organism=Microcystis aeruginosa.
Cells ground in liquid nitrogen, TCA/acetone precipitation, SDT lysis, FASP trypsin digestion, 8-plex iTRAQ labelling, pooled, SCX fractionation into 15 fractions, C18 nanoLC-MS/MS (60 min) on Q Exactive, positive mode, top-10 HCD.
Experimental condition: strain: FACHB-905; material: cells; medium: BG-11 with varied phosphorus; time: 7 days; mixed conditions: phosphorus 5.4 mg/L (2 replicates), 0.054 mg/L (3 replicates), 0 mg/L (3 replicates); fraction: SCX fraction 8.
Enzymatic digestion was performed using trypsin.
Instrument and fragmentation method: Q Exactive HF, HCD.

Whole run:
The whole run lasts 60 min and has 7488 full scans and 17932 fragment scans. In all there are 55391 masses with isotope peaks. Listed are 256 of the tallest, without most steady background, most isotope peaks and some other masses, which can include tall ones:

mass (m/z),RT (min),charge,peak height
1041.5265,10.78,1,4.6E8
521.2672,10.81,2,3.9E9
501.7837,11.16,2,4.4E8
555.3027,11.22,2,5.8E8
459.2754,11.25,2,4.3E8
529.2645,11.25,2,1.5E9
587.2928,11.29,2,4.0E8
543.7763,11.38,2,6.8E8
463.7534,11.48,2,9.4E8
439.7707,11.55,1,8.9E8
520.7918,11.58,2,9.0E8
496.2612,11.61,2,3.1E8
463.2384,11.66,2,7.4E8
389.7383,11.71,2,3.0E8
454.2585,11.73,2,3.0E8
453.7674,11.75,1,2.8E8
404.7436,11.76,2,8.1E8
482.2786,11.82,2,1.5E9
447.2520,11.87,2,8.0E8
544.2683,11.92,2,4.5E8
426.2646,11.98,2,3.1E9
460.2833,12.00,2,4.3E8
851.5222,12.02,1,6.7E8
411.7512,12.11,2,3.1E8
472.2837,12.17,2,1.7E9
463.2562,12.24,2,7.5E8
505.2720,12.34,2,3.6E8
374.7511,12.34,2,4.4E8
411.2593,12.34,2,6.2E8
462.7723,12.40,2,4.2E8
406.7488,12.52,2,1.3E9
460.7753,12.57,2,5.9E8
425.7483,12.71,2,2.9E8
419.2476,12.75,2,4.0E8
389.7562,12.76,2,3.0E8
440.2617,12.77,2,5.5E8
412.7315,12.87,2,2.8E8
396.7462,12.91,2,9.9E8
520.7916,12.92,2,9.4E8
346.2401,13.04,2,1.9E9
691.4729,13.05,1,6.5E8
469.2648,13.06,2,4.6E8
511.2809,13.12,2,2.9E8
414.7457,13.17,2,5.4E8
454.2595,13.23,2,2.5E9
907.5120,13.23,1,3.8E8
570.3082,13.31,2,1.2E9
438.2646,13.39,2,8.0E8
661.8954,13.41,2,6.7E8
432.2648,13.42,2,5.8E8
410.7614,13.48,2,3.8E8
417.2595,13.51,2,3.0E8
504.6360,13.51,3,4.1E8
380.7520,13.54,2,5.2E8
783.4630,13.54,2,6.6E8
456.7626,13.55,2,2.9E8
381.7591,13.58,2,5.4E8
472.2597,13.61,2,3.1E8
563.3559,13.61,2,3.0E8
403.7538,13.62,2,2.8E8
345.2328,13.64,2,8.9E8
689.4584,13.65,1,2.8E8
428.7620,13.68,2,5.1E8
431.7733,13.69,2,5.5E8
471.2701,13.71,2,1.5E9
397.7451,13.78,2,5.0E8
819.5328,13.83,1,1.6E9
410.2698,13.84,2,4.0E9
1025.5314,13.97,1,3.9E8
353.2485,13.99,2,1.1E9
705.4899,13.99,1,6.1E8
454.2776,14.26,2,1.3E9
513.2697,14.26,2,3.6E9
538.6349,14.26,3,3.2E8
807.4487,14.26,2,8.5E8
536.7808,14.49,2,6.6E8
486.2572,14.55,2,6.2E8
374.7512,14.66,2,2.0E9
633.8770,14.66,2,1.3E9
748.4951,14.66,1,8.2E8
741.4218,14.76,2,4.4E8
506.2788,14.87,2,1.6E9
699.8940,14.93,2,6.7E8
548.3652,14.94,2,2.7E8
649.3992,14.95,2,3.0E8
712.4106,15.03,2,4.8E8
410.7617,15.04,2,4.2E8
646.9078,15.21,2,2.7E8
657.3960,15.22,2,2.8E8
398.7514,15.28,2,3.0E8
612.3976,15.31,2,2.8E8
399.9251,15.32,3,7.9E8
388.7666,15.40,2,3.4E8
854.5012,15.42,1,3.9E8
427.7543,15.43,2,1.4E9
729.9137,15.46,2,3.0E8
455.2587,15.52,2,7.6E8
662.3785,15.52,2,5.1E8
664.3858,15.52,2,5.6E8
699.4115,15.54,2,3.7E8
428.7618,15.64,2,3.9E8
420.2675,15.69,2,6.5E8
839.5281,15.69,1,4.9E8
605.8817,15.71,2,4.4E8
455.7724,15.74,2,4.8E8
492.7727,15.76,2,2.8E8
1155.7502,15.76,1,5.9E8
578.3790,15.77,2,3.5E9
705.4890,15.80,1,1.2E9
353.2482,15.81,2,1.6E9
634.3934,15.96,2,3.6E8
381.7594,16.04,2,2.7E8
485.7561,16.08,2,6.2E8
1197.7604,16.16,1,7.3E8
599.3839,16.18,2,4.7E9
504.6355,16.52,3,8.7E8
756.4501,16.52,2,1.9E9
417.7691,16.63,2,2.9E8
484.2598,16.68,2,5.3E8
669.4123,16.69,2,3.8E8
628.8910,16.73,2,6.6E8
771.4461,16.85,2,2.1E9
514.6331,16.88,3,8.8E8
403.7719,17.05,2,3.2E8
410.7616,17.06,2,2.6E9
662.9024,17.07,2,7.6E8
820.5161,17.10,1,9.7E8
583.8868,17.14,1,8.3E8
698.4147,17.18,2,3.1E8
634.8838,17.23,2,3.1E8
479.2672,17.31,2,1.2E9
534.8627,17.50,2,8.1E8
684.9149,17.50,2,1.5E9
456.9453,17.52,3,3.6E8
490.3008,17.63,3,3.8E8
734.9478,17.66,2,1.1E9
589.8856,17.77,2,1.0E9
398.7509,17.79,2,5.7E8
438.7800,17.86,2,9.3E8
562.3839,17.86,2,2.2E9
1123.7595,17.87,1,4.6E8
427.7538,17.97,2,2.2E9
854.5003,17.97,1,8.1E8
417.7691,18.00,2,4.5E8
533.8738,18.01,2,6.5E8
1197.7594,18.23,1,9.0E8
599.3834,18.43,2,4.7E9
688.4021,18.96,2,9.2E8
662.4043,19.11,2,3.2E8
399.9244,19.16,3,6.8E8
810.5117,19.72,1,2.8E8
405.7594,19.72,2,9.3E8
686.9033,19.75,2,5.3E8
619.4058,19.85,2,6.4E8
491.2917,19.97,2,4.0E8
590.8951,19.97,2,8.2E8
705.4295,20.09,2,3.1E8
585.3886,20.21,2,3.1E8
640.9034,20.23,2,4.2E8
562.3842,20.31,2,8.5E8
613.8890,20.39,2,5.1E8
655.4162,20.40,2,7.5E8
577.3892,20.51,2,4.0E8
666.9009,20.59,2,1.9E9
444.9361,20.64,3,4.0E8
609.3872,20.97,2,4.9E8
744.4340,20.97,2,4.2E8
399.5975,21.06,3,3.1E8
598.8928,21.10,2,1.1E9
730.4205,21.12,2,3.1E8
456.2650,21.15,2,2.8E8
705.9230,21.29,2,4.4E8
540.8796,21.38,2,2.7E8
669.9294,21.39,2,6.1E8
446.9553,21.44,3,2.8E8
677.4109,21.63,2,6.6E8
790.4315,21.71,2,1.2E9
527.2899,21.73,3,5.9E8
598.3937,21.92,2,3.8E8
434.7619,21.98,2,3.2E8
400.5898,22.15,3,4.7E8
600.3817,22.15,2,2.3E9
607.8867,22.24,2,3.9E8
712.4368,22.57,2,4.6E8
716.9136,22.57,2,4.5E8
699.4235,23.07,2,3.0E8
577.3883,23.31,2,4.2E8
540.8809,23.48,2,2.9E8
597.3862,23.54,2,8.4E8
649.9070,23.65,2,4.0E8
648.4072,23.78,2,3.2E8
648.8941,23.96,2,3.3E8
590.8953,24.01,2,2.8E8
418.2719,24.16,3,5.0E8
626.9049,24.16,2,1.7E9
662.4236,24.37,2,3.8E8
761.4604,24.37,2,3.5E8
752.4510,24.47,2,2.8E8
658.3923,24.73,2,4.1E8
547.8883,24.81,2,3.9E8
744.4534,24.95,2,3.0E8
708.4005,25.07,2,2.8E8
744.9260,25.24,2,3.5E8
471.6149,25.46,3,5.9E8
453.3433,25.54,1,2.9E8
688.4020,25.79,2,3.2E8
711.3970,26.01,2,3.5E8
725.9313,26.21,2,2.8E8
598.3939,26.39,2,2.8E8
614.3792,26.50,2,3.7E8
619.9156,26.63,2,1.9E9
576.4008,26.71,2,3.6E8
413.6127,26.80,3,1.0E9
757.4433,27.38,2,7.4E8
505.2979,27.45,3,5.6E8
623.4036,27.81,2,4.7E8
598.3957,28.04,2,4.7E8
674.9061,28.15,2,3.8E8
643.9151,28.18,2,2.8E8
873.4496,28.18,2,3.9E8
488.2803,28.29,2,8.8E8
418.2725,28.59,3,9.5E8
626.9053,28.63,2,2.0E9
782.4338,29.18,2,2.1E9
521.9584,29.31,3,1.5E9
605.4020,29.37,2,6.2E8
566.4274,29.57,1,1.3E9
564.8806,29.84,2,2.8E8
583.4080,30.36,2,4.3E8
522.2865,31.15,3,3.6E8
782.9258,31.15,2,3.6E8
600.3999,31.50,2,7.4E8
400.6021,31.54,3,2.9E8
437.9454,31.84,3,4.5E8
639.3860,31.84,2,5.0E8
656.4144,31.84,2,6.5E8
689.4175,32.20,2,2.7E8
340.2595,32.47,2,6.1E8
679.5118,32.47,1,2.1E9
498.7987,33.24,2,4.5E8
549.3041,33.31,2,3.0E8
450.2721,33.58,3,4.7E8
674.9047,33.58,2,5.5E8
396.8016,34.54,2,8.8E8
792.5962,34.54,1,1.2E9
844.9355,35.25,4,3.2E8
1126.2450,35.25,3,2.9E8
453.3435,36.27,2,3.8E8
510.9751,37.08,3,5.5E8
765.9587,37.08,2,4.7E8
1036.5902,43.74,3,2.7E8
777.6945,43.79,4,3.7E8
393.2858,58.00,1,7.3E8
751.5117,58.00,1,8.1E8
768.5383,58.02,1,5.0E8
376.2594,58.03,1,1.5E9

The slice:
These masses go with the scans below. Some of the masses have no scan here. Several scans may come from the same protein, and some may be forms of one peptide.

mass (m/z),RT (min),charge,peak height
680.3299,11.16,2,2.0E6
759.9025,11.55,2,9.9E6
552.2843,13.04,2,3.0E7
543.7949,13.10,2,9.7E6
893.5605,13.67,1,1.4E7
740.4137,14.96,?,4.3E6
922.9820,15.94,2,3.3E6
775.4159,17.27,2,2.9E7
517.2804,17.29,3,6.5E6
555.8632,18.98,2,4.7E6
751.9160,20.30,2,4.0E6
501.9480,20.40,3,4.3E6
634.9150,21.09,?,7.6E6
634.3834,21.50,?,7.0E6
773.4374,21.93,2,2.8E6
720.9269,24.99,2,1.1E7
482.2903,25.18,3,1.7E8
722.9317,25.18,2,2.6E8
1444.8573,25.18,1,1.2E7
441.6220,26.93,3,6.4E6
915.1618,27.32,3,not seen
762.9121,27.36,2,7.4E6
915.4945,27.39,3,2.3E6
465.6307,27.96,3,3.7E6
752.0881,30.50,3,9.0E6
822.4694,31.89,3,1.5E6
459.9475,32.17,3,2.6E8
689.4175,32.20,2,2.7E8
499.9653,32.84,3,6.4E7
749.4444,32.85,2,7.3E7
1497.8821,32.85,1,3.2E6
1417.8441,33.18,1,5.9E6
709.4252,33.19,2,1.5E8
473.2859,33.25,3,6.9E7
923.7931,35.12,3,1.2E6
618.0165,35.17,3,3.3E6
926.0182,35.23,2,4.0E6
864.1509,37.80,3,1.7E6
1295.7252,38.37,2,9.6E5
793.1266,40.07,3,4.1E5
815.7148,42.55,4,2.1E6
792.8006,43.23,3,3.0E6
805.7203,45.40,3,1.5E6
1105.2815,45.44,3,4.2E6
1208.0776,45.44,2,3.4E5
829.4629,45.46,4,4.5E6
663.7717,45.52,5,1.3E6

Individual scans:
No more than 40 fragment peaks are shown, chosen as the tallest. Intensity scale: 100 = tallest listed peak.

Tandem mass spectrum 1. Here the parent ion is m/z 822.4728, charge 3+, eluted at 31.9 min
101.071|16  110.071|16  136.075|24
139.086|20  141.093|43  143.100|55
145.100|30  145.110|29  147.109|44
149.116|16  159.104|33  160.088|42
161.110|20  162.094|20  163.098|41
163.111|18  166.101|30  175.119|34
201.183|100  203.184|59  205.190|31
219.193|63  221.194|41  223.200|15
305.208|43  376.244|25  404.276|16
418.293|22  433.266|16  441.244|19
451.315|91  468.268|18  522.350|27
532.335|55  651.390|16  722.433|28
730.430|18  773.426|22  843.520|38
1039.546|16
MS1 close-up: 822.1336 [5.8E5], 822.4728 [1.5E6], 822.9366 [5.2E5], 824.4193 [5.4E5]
Labelled peaks: no assignments
Candidates: no peptide assigned

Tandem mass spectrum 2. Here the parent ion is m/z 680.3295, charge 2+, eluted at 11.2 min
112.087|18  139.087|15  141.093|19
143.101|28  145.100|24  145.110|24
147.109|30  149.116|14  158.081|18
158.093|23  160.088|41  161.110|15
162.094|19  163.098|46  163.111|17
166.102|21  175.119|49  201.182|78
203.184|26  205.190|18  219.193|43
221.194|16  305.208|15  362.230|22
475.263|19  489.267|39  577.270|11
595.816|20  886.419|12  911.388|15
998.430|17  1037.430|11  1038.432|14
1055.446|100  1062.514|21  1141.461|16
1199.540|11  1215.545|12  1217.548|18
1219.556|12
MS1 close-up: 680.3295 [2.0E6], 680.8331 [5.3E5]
Labelled peaks: y(1) +R at 175.119, y(7) at 577.270, y(11) at 911.388, y(12) +S at 998.430, b(1) +(itraq8)-G at 362.230, y(1)-17 at 158.093, imm(R-17) at 112.087
Candidates:
* (itraq8)-GSGGGYGGGSGSR (fairly confident)

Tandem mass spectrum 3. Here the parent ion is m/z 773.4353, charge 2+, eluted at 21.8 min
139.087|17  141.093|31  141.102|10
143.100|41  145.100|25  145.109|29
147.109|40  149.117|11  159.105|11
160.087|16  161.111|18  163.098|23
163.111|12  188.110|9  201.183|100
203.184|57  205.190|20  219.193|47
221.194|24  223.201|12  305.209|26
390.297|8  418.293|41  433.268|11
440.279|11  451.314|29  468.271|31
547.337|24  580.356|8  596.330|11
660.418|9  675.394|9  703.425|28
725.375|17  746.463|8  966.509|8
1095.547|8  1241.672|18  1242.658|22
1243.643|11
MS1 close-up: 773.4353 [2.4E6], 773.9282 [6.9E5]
Labelled peaks: y(1) +K(itraq8) at 451.314, y(2) +E at 580.356, b(1) +(itraq8)-Y at 468.271, b(2) +Q at 596.330, b(3) +E at 725.375, b(5) +LQ at 966.509, b(6) +E at 1095.547, a(1) at 440.279, intact tag at 305.209
Candidates:
* (itraq8)-YQELQEK(itraq8) (leaning)

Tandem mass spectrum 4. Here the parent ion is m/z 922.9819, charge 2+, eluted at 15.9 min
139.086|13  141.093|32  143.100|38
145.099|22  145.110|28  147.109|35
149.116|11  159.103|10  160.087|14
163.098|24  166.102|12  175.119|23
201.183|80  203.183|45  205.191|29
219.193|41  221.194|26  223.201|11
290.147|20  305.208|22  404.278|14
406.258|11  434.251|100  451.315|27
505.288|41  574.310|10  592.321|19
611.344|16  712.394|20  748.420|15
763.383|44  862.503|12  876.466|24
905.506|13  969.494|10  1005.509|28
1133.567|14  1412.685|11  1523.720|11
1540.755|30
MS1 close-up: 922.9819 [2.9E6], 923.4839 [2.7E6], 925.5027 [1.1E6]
Labelled peaks: y(1) +K(itraq8) at 451.315, y(2) +C(cam) at 611.344, y(3) +T at 712.394, y(5) +EQ at 969.494, b(1) +(itraq8)-E at 434.251, b(2) +A at 505.288, b(3) +S at 592.321, b(5) +GN at 763.383, b(6) +L at 876.466, b(7) +E at 1005.509, b(8) +Q at 1133.567, b(3)-18 at 574.310, a(1) at 406.258, intact tag at 305.208
Candidates:
* (itraq8)-EASGNLEQTC(cam)K(itraq8) (confident)

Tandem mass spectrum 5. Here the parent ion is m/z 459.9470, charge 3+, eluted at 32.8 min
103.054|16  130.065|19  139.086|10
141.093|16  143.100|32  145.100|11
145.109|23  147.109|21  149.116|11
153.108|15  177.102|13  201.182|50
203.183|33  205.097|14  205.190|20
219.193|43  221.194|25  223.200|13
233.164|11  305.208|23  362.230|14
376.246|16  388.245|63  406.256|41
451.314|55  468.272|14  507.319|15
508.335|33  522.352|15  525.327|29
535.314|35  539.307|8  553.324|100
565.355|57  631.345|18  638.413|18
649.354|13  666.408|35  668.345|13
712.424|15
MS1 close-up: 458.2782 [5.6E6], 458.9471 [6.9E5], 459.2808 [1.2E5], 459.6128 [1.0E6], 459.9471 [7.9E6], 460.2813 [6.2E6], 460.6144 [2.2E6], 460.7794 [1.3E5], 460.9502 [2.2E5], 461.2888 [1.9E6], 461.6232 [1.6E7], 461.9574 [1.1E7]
Labelled peaks: y(1) +K(itraq8) at 451.314, y(2) +G at 508.335, y(3) +G at 565.355, y(4) +F at 712.424, b(1) +(itraq8)-T at 406.256, b(2) +F at 553.324, b(3) +I at 666.408, b(2)-18 at 535.314, a(2) at 525.327, a(3) at 638.413, int FG-28 at 177.102, int FG at 205.097, intact tag at 305.208
Candidates:
* (itraq8)-TFIFGGK(itraq8) (confident)

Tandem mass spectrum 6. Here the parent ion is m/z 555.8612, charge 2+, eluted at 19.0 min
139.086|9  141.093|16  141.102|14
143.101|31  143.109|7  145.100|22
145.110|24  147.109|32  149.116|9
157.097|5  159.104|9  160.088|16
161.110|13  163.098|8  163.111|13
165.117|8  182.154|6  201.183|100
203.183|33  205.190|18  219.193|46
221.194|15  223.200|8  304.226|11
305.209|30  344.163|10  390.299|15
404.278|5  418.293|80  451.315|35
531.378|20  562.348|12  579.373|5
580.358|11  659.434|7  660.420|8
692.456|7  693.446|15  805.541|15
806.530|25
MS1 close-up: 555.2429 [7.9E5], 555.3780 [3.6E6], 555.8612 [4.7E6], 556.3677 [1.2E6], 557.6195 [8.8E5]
Labelled peaks: no assignments
Candidates: no peptide assigned

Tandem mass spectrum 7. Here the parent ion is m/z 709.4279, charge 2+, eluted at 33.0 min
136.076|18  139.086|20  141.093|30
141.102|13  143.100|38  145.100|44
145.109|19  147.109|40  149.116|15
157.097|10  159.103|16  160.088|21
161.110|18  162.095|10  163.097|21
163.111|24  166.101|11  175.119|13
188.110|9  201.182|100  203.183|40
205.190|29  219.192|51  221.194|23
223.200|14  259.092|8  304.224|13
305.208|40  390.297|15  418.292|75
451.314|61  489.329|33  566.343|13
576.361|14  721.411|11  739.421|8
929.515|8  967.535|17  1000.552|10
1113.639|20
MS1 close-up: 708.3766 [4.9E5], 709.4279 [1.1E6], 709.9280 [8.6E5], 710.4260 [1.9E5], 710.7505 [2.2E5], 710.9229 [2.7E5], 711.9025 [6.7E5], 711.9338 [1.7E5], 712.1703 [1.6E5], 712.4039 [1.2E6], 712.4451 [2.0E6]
Labelled peaks: y(1) +K(itraq8) at 451.314, y(2) +D at 566.343, y(5) +SYL at 929.515, y(6) +A at 1000.552, b(1) +(itraq8)-L at 418.292, b(2) +A at 489.329, b(3) +S at 576.361, b(4) +Y at 739.421, b(6) +LD at 967.535, b(4)-18 at 721.411, a(1) at 390.297, imm(Y) at 136.076, intact tag at 305.208
Candidates:
* (itraq8)-LASYLDK(itraq8) (confident)

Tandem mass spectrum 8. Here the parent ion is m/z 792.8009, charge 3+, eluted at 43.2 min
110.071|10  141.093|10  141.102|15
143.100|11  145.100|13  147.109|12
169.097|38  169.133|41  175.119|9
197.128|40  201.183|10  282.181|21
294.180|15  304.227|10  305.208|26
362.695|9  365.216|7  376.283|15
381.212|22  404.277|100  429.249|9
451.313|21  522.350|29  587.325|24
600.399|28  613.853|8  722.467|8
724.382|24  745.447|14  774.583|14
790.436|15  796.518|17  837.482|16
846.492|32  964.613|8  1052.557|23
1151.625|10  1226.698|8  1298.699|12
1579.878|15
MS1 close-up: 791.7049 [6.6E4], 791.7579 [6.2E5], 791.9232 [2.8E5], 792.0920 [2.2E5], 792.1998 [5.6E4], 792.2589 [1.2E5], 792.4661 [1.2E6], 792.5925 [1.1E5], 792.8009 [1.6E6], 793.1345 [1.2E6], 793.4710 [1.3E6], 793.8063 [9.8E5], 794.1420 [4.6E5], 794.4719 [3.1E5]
Labelled peaks: y(1) +R at 175.119, y(6) at 587.325, y(7) +H at 724.382, y(7)^2 at 362.695, y(10) +NTL at 1052.557, y(11) +V at 1151.625, y(12) +F at 1298.699, y(15) +PAI at 1579.878, y(15)^2 at 790.436, b(1) +(itraq8)-V at 404.277, b(3) +PV at 600.399, b(5) +PV at 796.518, b(7) +PA at 964.613, a(1) at 376.283, int PA-28 at 141.102, int PA at 169.097, int PV-28 at 169.133, int PV at 197.128, int PAI at 282.181, int PVP at 294.180, int PVPA at 365.216, int PAIF at 429.249, imm(H) at 110.071
Candidates:
* (itraq8)-VPVPVPAIFVNTLHGAGQVR at M+1 (confident)

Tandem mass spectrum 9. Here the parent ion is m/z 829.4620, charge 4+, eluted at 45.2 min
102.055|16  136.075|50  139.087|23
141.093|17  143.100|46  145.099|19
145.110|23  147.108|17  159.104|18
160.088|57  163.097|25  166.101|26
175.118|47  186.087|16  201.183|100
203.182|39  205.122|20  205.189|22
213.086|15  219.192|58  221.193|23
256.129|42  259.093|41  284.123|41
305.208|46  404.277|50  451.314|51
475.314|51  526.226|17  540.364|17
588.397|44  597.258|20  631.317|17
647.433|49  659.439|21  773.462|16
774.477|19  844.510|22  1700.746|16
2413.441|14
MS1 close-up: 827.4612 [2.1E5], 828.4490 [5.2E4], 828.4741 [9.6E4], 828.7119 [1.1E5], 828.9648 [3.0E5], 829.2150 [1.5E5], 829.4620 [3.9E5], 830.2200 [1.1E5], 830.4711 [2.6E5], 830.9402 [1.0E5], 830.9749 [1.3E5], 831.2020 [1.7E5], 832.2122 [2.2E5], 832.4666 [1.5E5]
Labelled peaks: y(1) +R at 175.118, y(5) at 631.317, b(1) +(itraq8)-V at 404.277, b(2) +A at 475.314, b(3) +L at 588.397, b(4) +A at 659.439, b(6) +NA at 844.510, int PGT at 256.129, imm(Y) at 136.075, intact tag at 305.208
Candidates:
* (itraq8)-VALANAPGTGVADDK(itraq8)VIYAFVPDMIR at M+3 (fairly confident)

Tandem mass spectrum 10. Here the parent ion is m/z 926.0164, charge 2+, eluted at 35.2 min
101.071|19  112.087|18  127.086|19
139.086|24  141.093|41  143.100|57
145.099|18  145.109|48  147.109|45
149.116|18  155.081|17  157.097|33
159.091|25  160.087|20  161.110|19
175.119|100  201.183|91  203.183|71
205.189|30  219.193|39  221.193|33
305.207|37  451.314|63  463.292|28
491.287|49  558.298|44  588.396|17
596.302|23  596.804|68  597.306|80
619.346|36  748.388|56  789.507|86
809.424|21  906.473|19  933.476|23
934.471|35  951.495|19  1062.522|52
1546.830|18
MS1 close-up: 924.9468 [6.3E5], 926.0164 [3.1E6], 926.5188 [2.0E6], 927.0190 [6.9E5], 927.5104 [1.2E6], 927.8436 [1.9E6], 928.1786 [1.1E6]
Labelled peaks: y(1) +K(itraq8) at 451.314, y(4) +PLQ at 789.507, b(1) +(itraq8)-W at 491.287, b(2) +Q at 619.346, b(3) +E at 748.388, b(4) +W at 934.471, b(5) +Q at 1062.522, a(1) at 463.292, a(4) at 906.473, imm(Q) at 101.071, imm(W) at 159.091
Candidates:
* (itraq8)-WQEWQPLQK(itraq8) (fairly confident)

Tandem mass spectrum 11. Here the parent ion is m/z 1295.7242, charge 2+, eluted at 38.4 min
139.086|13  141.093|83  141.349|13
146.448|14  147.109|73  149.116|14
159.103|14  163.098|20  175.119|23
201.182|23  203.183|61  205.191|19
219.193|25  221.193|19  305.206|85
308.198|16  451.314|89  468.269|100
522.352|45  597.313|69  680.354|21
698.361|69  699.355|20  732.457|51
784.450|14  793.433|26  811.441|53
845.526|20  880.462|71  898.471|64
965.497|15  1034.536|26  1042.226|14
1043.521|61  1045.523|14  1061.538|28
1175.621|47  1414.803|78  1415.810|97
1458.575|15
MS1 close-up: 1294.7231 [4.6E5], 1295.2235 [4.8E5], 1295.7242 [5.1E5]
Labelled peaks: y(1) +K(itraq8) at 451.314, y(2) +A at 522.352, y(10) at 1414.803, b(1) +(itraq8)-Y at 468.269, b(2) +E at 597.313, b(3) +T at 698.361, b(4) +L at 811.441, b(5) +S at 898.471, b(6) +Y at 1061.538, b(3)-18 at 680.354, b(4)-18 at 793.433, b(5)-18 at 880.462, b(6)-18 at 1043.521, y(10) isotope at 1415.810
Candidates:
* (itraq8)-YETLSYLPPLTDQQIAK(itraq8) at M+2 (confident)

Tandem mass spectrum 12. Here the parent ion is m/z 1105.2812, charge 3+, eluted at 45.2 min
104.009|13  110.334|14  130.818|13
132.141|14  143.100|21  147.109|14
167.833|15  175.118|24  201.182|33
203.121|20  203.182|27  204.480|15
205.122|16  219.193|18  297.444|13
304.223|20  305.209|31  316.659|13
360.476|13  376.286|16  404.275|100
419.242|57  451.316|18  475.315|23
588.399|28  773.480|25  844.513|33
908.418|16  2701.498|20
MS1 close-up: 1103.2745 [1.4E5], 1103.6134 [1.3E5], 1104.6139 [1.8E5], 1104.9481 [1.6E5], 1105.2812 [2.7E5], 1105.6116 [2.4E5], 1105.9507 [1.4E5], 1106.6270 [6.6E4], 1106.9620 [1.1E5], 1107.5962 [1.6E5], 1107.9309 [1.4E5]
Labelled peaks: y(1) +R at 175.118, y(3) +MI at 419.242, b(1) +(itraq8)-V at 404.275, b(2) +A at 475.315, b(3) +L at 588.399, b(5) +AN at 773.480, b(6) +A at 844.513, a(1) at 376.286, intact tag at 305.209
Candidates:
* (itraq8)-VALANAPGTGVADDK(itraq8)VIYAFVPDMIR at M+2 (fairly confident)

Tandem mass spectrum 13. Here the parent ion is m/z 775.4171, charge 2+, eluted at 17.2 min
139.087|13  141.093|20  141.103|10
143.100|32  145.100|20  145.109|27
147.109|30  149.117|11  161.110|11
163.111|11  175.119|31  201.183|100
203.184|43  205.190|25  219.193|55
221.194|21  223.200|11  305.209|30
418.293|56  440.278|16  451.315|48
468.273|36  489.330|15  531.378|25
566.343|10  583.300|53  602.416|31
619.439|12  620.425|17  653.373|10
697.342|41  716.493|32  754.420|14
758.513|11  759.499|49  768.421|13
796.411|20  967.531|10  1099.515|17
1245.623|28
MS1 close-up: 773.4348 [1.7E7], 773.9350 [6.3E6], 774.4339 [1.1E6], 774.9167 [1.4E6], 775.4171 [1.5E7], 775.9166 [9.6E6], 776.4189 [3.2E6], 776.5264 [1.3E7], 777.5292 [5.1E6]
Labelled peaks: y(1) +K(itraq8) at 451.315, y(2) +D at 566.343, y(3) +S at 653.373, y(4) +T at 754.420, y(6) +NV at 967.531, b(1) +(itraq8)-Y at 468.273, b(2) +D at 583.300, b(3) +N at 697.342, b(4) +V at 796.411, b(7) +TSD at 1099.515, a(1) at 440.278, intact tag at 305.209
Candidates:
* (itraq8)-YDNVTSDK(itraq8) (confident)

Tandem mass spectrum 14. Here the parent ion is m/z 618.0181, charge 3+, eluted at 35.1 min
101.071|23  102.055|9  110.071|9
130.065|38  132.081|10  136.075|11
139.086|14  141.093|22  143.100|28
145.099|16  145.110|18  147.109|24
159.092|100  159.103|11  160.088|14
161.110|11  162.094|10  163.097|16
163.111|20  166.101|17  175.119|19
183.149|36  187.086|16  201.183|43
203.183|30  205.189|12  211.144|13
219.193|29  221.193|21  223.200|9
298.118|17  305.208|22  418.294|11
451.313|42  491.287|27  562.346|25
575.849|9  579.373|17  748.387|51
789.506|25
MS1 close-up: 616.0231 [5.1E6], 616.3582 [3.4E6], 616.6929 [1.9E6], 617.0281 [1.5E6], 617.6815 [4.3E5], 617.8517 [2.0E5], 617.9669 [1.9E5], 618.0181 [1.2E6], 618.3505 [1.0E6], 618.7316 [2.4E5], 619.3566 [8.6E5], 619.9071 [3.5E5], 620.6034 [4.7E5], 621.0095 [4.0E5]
Labelled peaks: y(1) +K(itraq8) at 451.313, y(2) +Q at 579.373, y(4) +PL at 789.506, b(1) +(itraq8)-W at 491.287, b(3) +QE at 748.387, y(2)-17 at 562.346, imm(Q) at 101.071, imm(E) at 102.055, imm(W) at 159.092, intact tag at 305.208
Candidates:
* (itraq8)-WQEWQPLQK(itraq8) at M+1 (confident)

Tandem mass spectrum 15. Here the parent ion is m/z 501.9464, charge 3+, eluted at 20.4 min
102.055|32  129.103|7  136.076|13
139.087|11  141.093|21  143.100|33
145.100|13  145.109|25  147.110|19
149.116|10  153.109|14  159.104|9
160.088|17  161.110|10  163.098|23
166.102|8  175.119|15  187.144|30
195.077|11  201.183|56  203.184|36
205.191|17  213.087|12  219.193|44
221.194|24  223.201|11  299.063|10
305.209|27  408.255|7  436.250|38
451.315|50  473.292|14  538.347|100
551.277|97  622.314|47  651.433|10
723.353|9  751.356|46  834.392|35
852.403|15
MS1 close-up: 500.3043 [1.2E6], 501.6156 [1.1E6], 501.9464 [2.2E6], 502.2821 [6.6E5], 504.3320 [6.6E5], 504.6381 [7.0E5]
Labelled peaks: y(1) +K(itraq8) at 451.315, y(2) +S at 538.347, y(3) +I at 651.433, b(1) +(itraq8)-M at 436.250, b(2) +D at 551.277, b(3) +A at 622.314, b(4) +E at 751.356, b(5) +T at 852.403, b(5)-18 at 834.392, a(1) at 408.255, imm(E) at 102.055, intact tag at 305.209
Candidates:
* (itraq8)-MDAETISK(itraq8) at M+1 (confident)

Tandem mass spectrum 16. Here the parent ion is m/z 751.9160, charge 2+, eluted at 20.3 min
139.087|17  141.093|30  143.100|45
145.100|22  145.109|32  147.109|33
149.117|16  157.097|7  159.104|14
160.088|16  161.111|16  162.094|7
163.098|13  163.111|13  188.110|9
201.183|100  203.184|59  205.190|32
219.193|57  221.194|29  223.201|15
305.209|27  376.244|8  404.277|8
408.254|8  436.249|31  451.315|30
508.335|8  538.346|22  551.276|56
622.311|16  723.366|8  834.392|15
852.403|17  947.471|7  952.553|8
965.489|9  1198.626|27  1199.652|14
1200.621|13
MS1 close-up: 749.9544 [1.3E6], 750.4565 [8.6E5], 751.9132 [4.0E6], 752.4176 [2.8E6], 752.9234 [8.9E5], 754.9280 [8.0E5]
Labelled peaks: y(1) +K(itraq8) at 451.315, y(2) +S at 538.346, y(6) at 952.553, b(1) +(itraq8)-M at 436.249, b(2) +D at 551.276, b(3) +A at 622.311, b(5) +ET at 852.403, b(6) +I at 965.489, b(5)-18 at 834.392, b(6)-18 at 947.471, a(1) at 408.254, intact tag at 305.209
Candidates:
* (itraq8)-MDAETISK(itraq8) (confident)

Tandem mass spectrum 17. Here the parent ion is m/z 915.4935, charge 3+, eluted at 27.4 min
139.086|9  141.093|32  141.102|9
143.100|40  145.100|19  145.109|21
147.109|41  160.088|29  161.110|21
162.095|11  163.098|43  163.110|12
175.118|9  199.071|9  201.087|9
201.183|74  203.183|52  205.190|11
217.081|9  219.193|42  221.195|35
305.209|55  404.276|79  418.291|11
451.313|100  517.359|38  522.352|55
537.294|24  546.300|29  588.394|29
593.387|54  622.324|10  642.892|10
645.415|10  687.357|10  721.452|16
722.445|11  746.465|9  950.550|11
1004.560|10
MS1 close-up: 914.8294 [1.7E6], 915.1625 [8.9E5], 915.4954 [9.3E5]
Labelled peaks: y(1) +K(itraq8) at 451.313, y(2) +A at 522.352, y(3) +A at 593.387, y(4) +Q at 721.452, y(6) +TQ at 950.550, b(1) +(itraq8)-V at 404.276, b(2) +I at 517.359, b(3) +A at 588.394, b(4) +G at 645.415, b(5) +T at 746.465, b(8) +GSN at 1004.560, intact tag at 305.209
Candidates:
* (itraq8)-VIAGTGSNSTSEAIEATQQAAK(itraq8) at M+2 (confident)

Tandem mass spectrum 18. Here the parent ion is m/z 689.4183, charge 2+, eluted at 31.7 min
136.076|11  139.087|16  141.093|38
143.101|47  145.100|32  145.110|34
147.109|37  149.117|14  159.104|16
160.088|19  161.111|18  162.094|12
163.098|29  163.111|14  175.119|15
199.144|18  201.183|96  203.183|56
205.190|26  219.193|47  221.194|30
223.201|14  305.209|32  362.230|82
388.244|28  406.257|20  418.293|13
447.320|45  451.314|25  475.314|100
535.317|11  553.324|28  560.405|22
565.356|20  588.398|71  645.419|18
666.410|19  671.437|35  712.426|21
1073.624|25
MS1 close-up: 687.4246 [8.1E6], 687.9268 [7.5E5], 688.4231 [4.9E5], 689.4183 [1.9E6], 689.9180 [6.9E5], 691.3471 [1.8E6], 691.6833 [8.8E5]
The same neutral mass as scan 5, in a different charge state. Shared peaks include scan 5's b(1), b(2), b(3), y(1), y(3) and y(4).
Labelled peaks: y(1) +K(itraq8) at 451.314, y(3) +GG at 565.356, y(4) +F at 712.426, b(1) +(itraq8)-T at 406.257, b(2) +F at 553.324, b(3) +I at 666.410, b(2)-18 at 535.317, intact tag at 305.209
Candidates:
* (itraq8)-TFIFGGK(itraq8) (fairly confident)

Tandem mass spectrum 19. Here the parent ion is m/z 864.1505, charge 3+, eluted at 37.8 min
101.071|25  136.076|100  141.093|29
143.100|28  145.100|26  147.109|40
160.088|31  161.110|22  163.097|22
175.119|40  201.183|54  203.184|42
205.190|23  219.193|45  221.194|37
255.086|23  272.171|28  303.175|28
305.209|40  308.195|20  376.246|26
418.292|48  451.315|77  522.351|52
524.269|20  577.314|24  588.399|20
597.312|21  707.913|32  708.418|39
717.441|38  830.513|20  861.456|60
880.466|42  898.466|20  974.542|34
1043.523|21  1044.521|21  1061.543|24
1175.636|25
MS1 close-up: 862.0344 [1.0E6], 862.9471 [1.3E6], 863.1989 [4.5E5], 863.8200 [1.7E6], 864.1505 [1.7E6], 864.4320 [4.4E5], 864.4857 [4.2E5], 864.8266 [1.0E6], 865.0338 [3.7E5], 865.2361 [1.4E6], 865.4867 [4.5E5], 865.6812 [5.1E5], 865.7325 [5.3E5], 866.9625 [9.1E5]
Labelled peaks: y(1) +K(itraq8) at 451.315, y(2) +A at 522.351, y(10)^2 at 707.913, b(2) +(itraq8)-YE at 597.312, b(5) +TLS at 898.466, b(6) +Y at 1061.543, b(5)-18 at 880.466, b(6)-18 at 1043.523, int LPP at 308.195, int PPLTD at 524.269, imm(Q) at 101.071, imm(Y) at 136.076, intact tag at 305.209, y(10)^2 isotope at 708.418, b(6)-18 isotope at 1044.521
Candidates:
* (itraq8)-YETLSYLPPLTDQQIAK(itraq8) at M+2 (fairly confident)

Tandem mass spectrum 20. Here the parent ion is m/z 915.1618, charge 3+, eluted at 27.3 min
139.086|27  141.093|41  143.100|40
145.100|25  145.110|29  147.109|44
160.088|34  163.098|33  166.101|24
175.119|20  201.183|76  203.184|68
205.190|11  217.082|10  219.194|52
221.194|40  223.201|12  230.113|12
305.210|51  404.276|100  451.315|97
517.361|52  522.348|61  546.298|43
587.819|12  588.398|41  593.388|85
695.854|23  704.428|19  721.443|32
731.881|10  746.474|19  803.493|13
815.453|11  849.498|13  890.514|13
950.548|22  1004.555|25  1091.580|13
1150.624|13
Labelled peaks: y(1) +K(itraq8) at 451.315, y(2) +A at 522.348, y(3) +A at 593.388, y(4) +Q at 721.443, y(5) +Q at 849.498, y(6) +T at 950.548, y(8) +EA at 1150.624, b(1) +(itraq8)-V at 404.276, b(2) +I at 517.361, b(3) +A at 588.398, b(5) +GT at 746.474, b(6) +G at 803.493, b(7) +S at 890.514, b(8) +N at 1004.555, b(9) +S at 1091.580, y(4)-17 at 704.428, int SE at 217.082, int TQ at 230.113, intact tag at 305.210
Candidates:
* (itraq8)-VIAGTGSNSTSEAIEATQQAAK(itraq8) at M+1 (confident)

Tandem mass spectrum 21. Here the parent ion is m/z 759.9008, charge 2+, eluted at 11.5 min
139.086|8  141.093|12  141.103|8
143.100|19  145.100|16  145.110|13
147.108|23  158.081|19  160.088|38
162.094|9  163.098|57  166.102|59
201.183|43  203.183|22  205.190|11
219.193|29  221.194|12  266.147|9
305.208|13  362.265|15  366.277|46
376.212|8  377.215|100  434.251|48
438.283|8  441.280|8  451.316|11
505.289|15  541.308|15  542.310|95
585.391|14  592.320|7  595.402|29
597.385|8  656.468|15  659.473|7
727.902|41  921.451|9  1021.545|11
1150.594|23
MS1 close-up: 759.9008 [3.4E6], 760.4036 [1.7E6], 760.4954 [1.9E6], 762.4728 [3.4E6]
Labelled peaks: y(1) +K(itraq8) at 451.316, b(1) +(itraq8)-E at 434.251, b(2) +A at 505.289, b(3) +S at 592.320, b(7) at 921.451, y(8)-64 at 1021.545, precursor-64^2 at 727.902, intact tag at 305.208
Candidates:
* (itraq8)-EASGTGNM(ox)K(itraq8) (fairly confident)

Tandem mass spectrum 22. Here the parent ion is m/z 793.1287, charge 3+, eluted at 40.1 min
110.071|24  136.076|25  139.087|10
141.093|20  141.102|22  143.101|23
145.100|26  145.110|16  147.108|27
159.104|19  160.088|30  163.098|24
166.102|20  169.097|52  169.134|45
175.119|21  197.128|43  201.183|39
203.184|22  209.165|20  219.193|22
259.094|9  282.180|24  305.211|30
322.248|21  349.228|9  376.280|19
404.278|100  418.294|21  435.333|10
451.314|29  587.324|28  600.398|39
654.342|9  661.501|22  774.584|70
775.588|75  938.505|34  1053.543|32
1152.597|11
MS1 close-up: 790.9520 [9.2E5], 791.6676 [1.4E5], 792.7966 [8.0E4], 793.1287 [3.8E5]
Labelled peaks: y(1) +R at 175.119, y(6) at 587.324, y(9) +TLH at 938.505, y(10) +N(deam) at 1053.543, y(11) +V at 1152.597, b(1) +(itraq8)-V at 404.278, b(3) +PV at 600.398, a(1) at 376.280, int PAI at 282.180, imm(H) at 110.071, intact tag at 305.211
Candidates:
* (itraq8)-VPVPVPAIFVN(deam)TLHGAGQVR at M+1 (leaning)

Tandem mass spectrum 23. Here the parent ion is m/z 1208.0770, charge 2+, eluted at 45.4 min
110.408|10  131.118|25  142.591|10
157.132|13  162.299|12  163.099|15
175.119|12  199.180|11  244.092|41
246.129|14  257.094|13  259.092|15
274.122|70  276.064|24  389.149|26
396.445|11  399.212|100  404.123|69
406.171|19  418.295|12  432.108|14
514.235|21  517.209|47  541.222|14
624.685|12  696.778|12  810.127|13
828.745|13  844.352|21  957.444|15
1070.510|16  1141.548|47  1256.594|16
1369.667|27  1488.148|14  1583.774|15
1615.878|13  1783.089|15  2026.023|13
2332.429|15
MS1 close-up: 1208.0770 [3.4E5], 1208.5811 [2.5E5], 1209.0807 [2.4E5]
Labelled peaks: y(1) +R at 175.119, y(3) +HS at 399.212, y(4) +D at 514.235, y(7) +SQD at 844.352, y(8) +L at 957.444, y(9) +L at 1070.510, y(10) +A at 1141.548, y(11) +D at 1256.594, y(12) +L at 1369.667, y(14) +TI at 1583.774, b(2) +IC(cam) at 274.122, b(3) +D at 389.149, b(4) +Q at 517.209, a(2) at 246.129, int DQ at 244.092, int C(cam)D at 276.064, int C(cam)DQ at 404.123
Candidates:
* IC(cam)DQISDTILDALLSQDDHSR (confident)

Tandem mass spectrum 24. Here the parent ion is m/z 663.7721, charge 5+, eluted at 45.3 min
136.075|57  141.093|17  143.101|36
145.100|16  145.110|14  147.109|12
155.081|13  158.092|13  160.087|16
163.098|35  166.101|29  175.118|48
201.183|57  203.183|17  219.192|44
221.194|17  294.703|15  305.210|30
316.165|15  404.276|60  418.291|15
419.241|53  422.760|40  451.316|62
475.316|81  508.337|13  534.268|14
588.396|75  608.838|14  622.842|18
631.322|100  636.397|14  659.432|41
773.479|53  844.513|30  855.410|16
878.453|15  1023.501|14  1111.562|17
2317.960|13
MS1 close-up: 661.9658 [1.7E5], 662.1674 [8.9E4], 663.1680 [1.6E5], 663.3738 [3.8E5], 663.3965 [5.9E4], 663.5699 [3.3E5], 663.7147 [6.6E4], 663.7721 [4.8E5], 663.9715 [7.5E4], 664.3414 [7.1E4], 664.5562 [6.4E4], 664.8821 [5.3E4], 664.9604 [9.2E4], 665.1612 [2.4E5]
Labelled peaks: y(1) +R at 175.118, y(3) +MI at 419.241, y(4) +D at 534.268, y(5) +P at 631.322, y(5)^2 at 316.165, y(9) at 1111.562, b(1) +(itraq8)-V at 404.276, b(2) +A at 475.316, b(3) +L at 588.396, b(4) +A at 659.432, b(5) +N at 773.479, b(6) +A at 844.513, y(1)-17 at 158.092, int PG at 155.081, imm(Y) at 136.075, intact tag at 305.210
Candidates:
* (itraq8)-VALANAPGTGVADDK(itraq8)VIYAFVPDMIR at M+3 (fairly confident)

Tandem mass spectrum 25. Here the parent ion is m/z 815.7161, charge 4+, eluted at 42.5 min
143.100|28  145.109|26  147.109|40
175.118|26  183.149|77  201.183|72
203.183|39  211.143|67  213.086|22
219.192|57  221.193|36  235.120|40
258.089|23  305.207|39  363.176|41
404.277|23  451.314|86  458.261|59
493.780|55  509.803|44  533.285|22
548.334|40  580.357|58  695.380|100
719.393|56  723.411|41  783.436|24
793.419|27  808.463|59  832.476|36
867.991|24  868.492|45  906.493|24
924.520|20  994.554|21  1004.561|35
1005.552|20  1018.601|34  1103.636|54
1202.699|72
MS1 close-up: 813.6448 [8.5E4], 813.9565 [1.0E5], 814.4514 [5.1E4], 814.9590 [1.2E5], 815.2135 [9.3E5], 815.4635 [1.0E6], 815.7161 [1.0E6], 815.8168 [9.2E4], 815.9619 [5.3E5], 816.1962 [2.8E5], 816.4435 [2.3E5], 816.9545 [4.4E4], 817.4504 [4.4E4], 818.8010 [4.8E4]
Labelled peaks: y(1) +K(itraq8) at 451.314, y(2) +E at 580.357, y(3) +D at 695.380, y(4) +L at 808.463, y(6) +PL at 1018.601, y(6)^2 at 509.803, b(3) +(itraq8)-SGV at 548.334, b(6) +GGG at 719.393, b(7) +I at 832.476, b(9) +TA at 1004.561, b(10) +V at 1103.636, b(11) +V at 1202.699, b(16)^2 at 867.991, b(17)^2 +I at 924.520, b(19)-18^2 at 994.554, int PL-28 at 183.149, int PL at 211.143, int PHQ at 363.176, b(16)^2 isotope at 868.492
Candidates:
* (itraq8)-SGVGGGITAVVPHQLGIGTFSPLLDEK(itraq8) at M+2 (confident)

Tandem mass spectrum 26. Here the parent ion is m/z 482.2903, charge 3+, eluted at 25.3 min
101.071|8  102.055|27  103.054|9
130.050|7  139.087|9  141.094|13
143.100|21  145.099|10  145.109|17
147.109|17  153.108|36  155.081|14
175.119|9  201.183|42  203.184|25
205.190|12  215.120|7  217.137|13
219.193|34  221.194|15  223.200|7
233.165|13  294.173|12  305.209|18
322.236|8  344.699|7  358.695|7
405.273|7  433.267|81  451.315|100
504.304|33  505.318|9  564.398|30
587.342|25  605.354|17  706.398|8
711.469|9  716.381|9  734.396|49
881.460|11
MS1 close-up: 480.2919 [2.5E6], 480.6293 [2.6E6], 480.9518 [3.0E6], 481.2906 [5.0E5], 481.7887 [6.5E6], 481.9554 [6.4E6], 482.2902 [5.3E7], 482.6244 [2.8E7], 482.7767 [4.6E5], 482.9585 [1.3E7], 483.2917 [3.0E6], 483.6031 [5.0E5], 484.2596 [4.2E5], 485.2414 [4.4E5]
Labelled peaks: y(1) +K(itraq8) at 451.315, y(2) +L at 564.398, y(3) +F at 711.469, b(1) +(itraq8)-Q at 433.267, b(2) +A at 504.304, b(3) +T at 605.354, b(4) +E at 734.396, b(5) +F at 881.460, b(3)-18 at 587.342, b(4)-18 at 716.381, a(1) at 405.273, a(4) at 706.398, imm(Q) at 101.071, imm(E) at 102.055, intact tag at 305.209
Candidates:
* (itraq8)-QATEFLK(itraq8) (confident)

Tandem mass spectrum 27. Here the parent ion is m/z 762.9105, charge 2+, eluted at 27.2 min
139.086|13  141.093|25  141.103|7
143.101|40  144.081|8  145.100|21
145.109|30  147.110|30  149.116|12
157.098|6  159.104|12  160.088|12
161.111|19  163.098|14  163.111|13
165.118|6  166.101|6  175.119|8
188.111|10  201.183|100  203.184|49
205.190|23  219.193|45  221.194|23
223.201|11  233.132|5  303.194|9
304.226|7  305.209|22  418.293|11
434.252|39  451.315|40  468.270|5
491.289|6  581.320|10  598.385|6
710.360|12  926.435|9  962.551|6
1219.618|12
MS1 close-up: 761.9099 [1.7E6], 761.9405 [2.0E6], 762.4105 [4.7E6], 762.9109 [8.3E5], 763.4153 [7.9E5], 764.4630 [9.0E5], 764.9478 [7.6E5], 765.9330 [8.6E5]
Labelled peaks: y(1) +K(itraq8) at 451.315, y(2) +F at 598.385, b(1) +(itraq8)-E at 434.252, b(2) +F at 581.320, b(3) +E at 710.360, b(5) +SE at 926.435, intact tag at 305.209
Candidates:
* (itraq8)-EFESEFK(itraq8) at M+1 (confident)

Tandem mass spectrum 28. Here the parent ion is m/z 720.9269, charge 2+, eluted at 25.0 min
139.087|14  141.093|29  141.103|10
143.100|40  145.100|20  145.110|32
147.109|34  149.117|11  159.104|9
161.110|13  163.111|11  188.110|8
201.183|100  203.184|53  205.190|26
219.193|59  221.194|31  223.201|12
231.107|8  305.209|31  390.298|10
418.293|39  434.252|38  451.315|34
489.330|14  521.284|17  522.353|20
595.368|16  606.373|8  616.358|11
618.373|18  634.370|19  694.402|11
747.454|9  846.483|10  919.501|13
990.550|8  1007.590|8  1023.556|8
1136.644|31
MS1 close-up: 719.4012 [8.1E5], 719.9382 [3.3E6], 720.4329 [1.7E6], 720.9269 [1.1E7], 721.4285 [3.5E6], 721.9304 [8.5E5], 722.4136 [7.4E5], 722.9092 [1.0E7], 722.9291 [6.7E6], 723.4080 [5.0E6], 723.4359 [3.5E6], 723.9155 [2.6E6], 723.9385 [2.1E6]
Labelled peaks: y(1) +K(itraq8) at 451.315, y(3) +GS at 595.368, y(7) at 1023.556, b(1) +(itraq8)-I at 418.293, b(2) +A at 489.330, b(3) +E at 618.373, b(5) +ID at 846.483, a(1) at 390.298, intact tag at 305.209
Candidates:
* (itraq8)-IAEIDGSK(itraq8) (tentative)

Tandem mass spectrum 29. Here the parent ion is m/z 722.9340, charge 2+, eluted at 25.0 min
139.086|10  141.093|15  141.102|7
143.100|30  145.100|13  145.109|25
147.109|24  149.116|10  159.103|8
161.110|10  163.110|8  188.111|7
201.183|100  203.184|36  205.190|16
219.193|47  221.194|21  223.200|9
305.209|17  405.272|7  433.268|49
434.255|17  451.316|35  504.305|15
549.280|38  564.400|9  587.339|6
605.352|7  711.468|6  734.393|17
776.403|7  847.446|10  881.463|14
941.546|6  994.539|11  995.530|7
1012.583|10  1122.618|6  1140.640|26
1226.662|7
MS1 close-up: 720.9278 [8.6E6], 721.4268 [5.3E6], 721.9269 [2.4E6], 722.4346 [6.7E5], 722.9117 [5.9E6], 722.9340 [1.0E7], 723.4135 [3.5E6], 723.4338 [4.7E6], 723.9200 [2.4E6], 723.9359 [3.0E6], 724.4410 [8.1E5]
The same neutral mass as scan 26, in a different charge state and at about the same time. Shared peaks include scan 26's b(1), b(2), b(3), b(4), b(5), y(1), y(2) and y(3).
Labelled peaks: y(1) +K(itraq8) at 451.316, y(2) +L at 564.400, y(3) +F at 711.468, y(5) +TE at 941.546, y(6) +A at 1012.583, b(1) +(itraq8)-Q at 433.268, b(2) +A at 504.305, b(3) +T at 605.352, b(4) +E at 734.393, b(5) +F at 881.463, b(6) +L at 994.539, b(3)-18 at 587.339, a(1) at 405.272, intact tag at 305.209
Candidates:
* (itraq8)-QATEFLK(itraq8) (confident)

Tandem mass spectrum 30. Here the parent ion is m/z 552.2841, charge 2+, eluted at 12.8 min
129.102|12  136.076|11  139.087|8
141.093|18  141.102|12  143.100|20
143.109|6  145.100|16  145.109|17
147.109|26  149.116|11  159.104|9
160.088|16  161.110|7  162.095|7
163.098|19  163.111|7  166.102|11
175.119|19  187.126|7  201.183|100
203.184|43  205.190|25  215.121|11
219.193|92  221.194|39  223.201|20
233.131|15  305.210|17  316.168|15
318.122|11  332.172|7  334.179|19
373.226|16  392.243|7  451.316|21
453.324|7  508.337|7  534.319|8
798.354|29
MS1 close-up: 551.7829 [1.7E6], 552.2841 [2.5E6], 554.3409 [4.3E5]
Labelled peaks: no assignments
Candidates: none found

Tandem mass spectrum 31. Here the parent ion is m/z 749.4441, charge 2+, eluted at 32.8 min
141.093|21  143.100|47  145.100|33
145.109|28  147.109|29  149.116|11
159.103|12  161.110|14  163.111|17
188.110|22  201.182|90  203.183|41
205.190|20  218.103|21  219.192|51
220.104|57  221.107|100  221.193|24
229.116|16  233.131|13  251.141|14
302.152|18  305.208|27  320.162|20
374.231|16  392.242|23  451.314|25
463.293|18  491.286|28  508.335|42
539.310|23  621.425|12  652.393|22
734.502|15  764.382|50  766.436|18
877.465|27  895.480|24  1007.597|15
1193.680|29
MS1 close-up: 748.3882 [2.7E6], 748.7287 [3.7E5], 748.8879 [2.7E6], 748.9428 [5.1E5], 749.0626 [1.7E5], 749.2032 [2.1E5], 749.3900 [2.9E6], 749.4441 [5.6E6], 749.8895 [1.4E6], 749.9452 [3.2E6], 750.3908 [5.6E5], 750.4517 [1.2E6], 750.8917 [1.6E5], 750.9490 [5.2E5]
Labelled peaks: y(1) +K(itraq8) at 451.314, y(2) +G at 508.335, y(3) +L at 621.425, y(4) +L at 734.502, y(7) +SAD at 1007.597, b(1) +(itraq8)-W at 491.286, b(4) +SAD at 764.382, b(5) +L at 877.465, a(1) at 463.293, intact tag at 305.208
Candidates:
* (itraq8)-WSADLLGK(itraq8) (confident)

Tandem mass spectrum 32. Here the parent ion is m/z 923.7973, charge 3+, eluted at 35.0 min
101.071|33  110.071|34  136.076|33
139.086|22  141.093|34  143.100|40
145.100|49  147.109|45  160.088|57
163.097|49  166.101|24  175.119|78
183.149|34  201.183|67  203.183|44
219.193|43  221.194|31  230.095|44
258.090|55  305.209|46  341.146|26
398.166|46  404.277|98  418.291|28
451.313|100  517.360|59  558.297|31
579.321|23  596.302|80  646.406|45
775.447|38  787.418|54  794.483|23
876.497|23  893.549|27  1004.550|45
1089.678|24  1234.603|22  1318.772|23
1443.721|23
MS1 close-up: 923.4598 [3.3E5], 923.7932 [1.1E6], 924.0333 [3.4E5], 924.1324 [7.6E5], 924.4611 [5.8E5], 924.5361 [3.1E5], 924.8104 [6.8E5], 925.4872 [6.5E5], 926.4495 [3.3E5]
Labelled peaks: y(1) +R at 175.119, y(5) at 579.321, y(7) +HA at 787.418, b(1) +(itraq8)-V at 404.277, b(2) +I at 517.360, b(3) +E at 646.406, b(4) +E at 775.447, b(5) +T at 876.497, b(6) +Q at 1004.550, imm(Q) at 101.071, imm(H) at 110.071, imm(Y) at 136.076, intact tag at 305.209
Candidates:
* (itraq8)-VIEETQPC(cam)PITM(ox)FDHAAYLGR at M+1 (fairly confident)

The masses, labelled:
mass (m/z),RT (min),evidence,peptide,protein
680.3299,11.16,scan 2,(itraq8)-GSGGGYGGGSGSR,"KRT9 of Homo sapiens (or a close relative), a contaminant"
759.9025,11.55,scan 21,(itraq8)-EASGTGNM(ox)K(itraq8),"Alpha-1,4 glucan phosphorylase (B0JXL3)"
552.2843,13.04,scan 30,unassigned,-
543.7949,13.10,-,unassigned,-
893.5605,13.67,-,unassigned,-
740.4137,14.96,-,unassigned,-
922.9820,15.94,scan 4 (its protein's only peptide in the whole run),(itraq8)-EASGNLEQTC(cam)K(itraq8),dapA (rests on one peptide)
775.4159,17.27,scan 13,(itraq8)-YDNVTSDK(itraq8),VWFA domain-containing protein (B0JPD6)
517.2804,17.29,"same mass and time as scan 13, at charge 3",(itraq8)-YDNVTSDK(itraq8),VWFA domain-containing protein (B0JPD6)
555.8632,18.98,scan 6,unassigned,-
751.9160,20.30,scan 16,(itraq8)-MDAETISK(itraq8),"Alpha-1,4 glucan phosphorylase (B0JXL3)"
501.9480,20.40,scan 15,(itraq8)-MDAETISK(itraq8) at M+1,"Alpha-1,4 glucan phosphorylase (B0JXL3)"
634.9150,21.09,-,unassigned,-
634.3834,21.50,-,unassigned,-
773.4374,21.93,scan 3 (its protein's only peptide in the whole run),(itraq8)-YQELQEK(itraq8) (uncertain),"Uncharacterized protein (B0JUV5), if the peptide is right (rests on one peptide)"
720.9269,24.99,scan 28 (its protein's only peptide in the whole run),(itraq8)-IAEIDGSK(itraq8) (uncertain),"Uncharacterized protein (B0JGD6), if the peptide is right (rests on one peptide)"
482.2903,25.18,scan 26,(itraq8)-QATEFLK(itraq8),VWFA domain-containing protein (B0JPD6)
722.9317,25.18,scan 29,(itraq8)-QATEFLK(itraq8),VWFA domain-containing protein (B0JPD6)
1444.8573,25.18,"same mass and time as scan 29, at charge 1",(itraq8)-QATEFLK(itraq8),VWFA domain-containing protein (B0JPD6)
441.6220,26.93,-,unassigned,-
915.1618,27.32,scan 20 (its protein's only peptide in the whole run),(itraq8)-VIAGTGSNSTSEAIEATQQAAK(itraq8) at M+1,dapA (rests on one peptide)
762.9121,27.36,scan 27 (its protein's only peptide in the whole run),(itraq8)-EFESEFK(itraq8) at M+1,tatA (rests on one peptide)
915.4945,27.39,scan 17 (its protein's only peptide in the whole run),(itraq8)-VIAGTGSNSTSEAIEATQQAAK(itraq8) at M+2,dapA (rests on one peptide)
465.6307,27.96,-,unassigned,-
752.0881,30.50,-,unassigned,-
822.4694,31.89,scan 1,unassigned,-
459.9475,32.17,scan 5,(itraq8)-TFIFGGK(itraq8),"Alpha-1,4 glucan phosphorylase (B0JXL3)"
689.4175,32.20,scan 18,(itraq8)-TFIFGGK(itraq8),"Alpha-1,4 glucan phosphorylase (B0JXL3)"
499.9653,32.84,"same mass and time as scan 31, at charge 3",(itraq8)-WSADLLGK(itraq8),"Alpha-1,4 glucan phosphorylase (B0JXL3)"
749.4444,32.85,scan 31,(itraq8)-WSADLLGK(itraq8),"Alpha-1,4 glucan phosphorylase (B0JXL3)"
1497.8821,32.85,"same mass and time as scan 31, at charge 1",(itraq8)-WSADLLGK(itraq8),"Alpha-1,4 glucan phosphorylase (B0JXL3)"
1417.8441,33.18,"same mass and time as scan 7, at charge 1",(itraq8)-LASYLDK(itraq8),"KRT9 of Homo sapiens (or a close relative), a contaminant"
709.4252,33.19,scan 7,(itraq8)-LASYLDK(itraq8),"KRT9 of Homo sapiens (or a close relative), a contaminant"
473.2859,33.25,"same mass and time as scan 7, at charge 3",(itraq8)-LASYLDK(itraq8),"KRT9 of Homo sapiens (or a close relative), a contaminant"
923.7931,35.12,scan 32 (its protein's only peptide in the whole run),(itraq8)-VIEETQPC(cam)PITM(ox)FDHAAYLGR at M+1,DUF4346 domain-containing protein (B0JM23) (rests on one peptide)
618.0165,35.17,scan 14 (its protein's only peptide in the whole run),(itraq8)-WQEWQPLQK(itraq8) at M+1,CHAD domain-containing protein (B0JJL7) (rests on one peptide)
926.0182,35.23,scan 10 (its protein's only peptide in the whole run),(itraq8)-WQEWQPLQK(itraq8),CHAD domain-containing protein (B0JJL7) (rests on one peptide)
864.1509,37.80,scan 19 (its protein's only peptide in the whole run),(itraq8)-YETLSYLPPLTDQQIAK(itraq8) at M+2,rbcS (rests on one peptide)
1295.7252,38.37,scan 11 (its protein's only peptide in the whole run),(itraq8)-YETLSYLPPLTDQQIAK(itraq8) at M+2,rbcS (rests on one peptide)
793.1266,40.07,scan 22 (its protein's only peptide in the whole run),(itraq8)-VPVPVPAIFVN(deam)TLHGAGQVR at M+1 (uncertain),"Putative helicase (B0JT78), if the peptide is right (rests on one peptide)"
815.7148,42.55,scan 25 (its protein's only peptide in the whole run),(itraq8)-SGVGGGITAVVPHQLGIGTFSPLLDEK(itraq8) at M+2,glsA (rests on one peptide)
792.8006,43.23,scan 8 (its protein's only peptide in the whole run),(itraq8)-VPVPVPAIFVNTLHGAGQVR at M+1,Putative helicase (B0JT78) (rests on one peptide)
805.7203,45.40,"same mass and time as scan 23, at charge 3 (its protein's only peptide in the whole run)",IC(cam)DQISDTILDALLSQDDHSR,metK (rests on one peptide)
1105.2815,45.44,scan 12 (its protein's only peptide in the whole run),(itraq8)-VALANAPGTGVADDK(itraq8)VIYAFVPDMIR at M+2,Circularly permuted ATP-grasp type 2 domain-containing protein (B0JM96) (rests on one peptide)
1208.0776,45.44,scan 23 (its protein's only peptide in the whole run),IC(cam)DQISDTILDALLSQDDHSR,metK (rests on one peptide)
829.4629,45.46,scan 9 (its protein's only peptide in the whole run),(itraq8)-VALANAPGTGVADDK(itraq8)VIYAFVPDMIR at M+3,Circularly permuted ATP-grasp type 2 domain-containing protein (B0JM96) (rests on one peptide)
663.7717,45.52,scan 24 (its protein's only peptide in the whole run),(itraq8)-VALANAPGTGVADDK(itraq8)VIYAFVPDMIR at M+3,Circularly permuted ATP-grasp type 2 domain-containing protein (B0JM96) (rests on one peptide)

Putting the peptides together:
- Scans 2 and 7: 2 peptides of Keratin, type I cytoskeletal 9 (KRT9, P35527, Homo sapiens), a common contaminant. These scans cover residues 164-170 and 501-513 of its 623 residues.
- Scans 4, 17 and 20: 2 peptides of 4-hydroxy-tetrahydrodipicolinate synthase (dapA, B0JL91). These scans cover residues 78-99 and 168-178 of its 297 residues.
- Scans 5, 15, 16, 18, 21 and 31: 4 peptides of Alpha-1,4 glucan phosphorylase (MAE_20180, B0JXL3). These scans cover residues 280-287, 389-396, 606-612 and 676-684 of its 840 residues.
- Scans 13, 26 and 29: 2 peptides of VWFA domain-containing protein (MAE_06250, B0JPD6). These scans cover residues 63-70 and 156-162 of its 201 residues.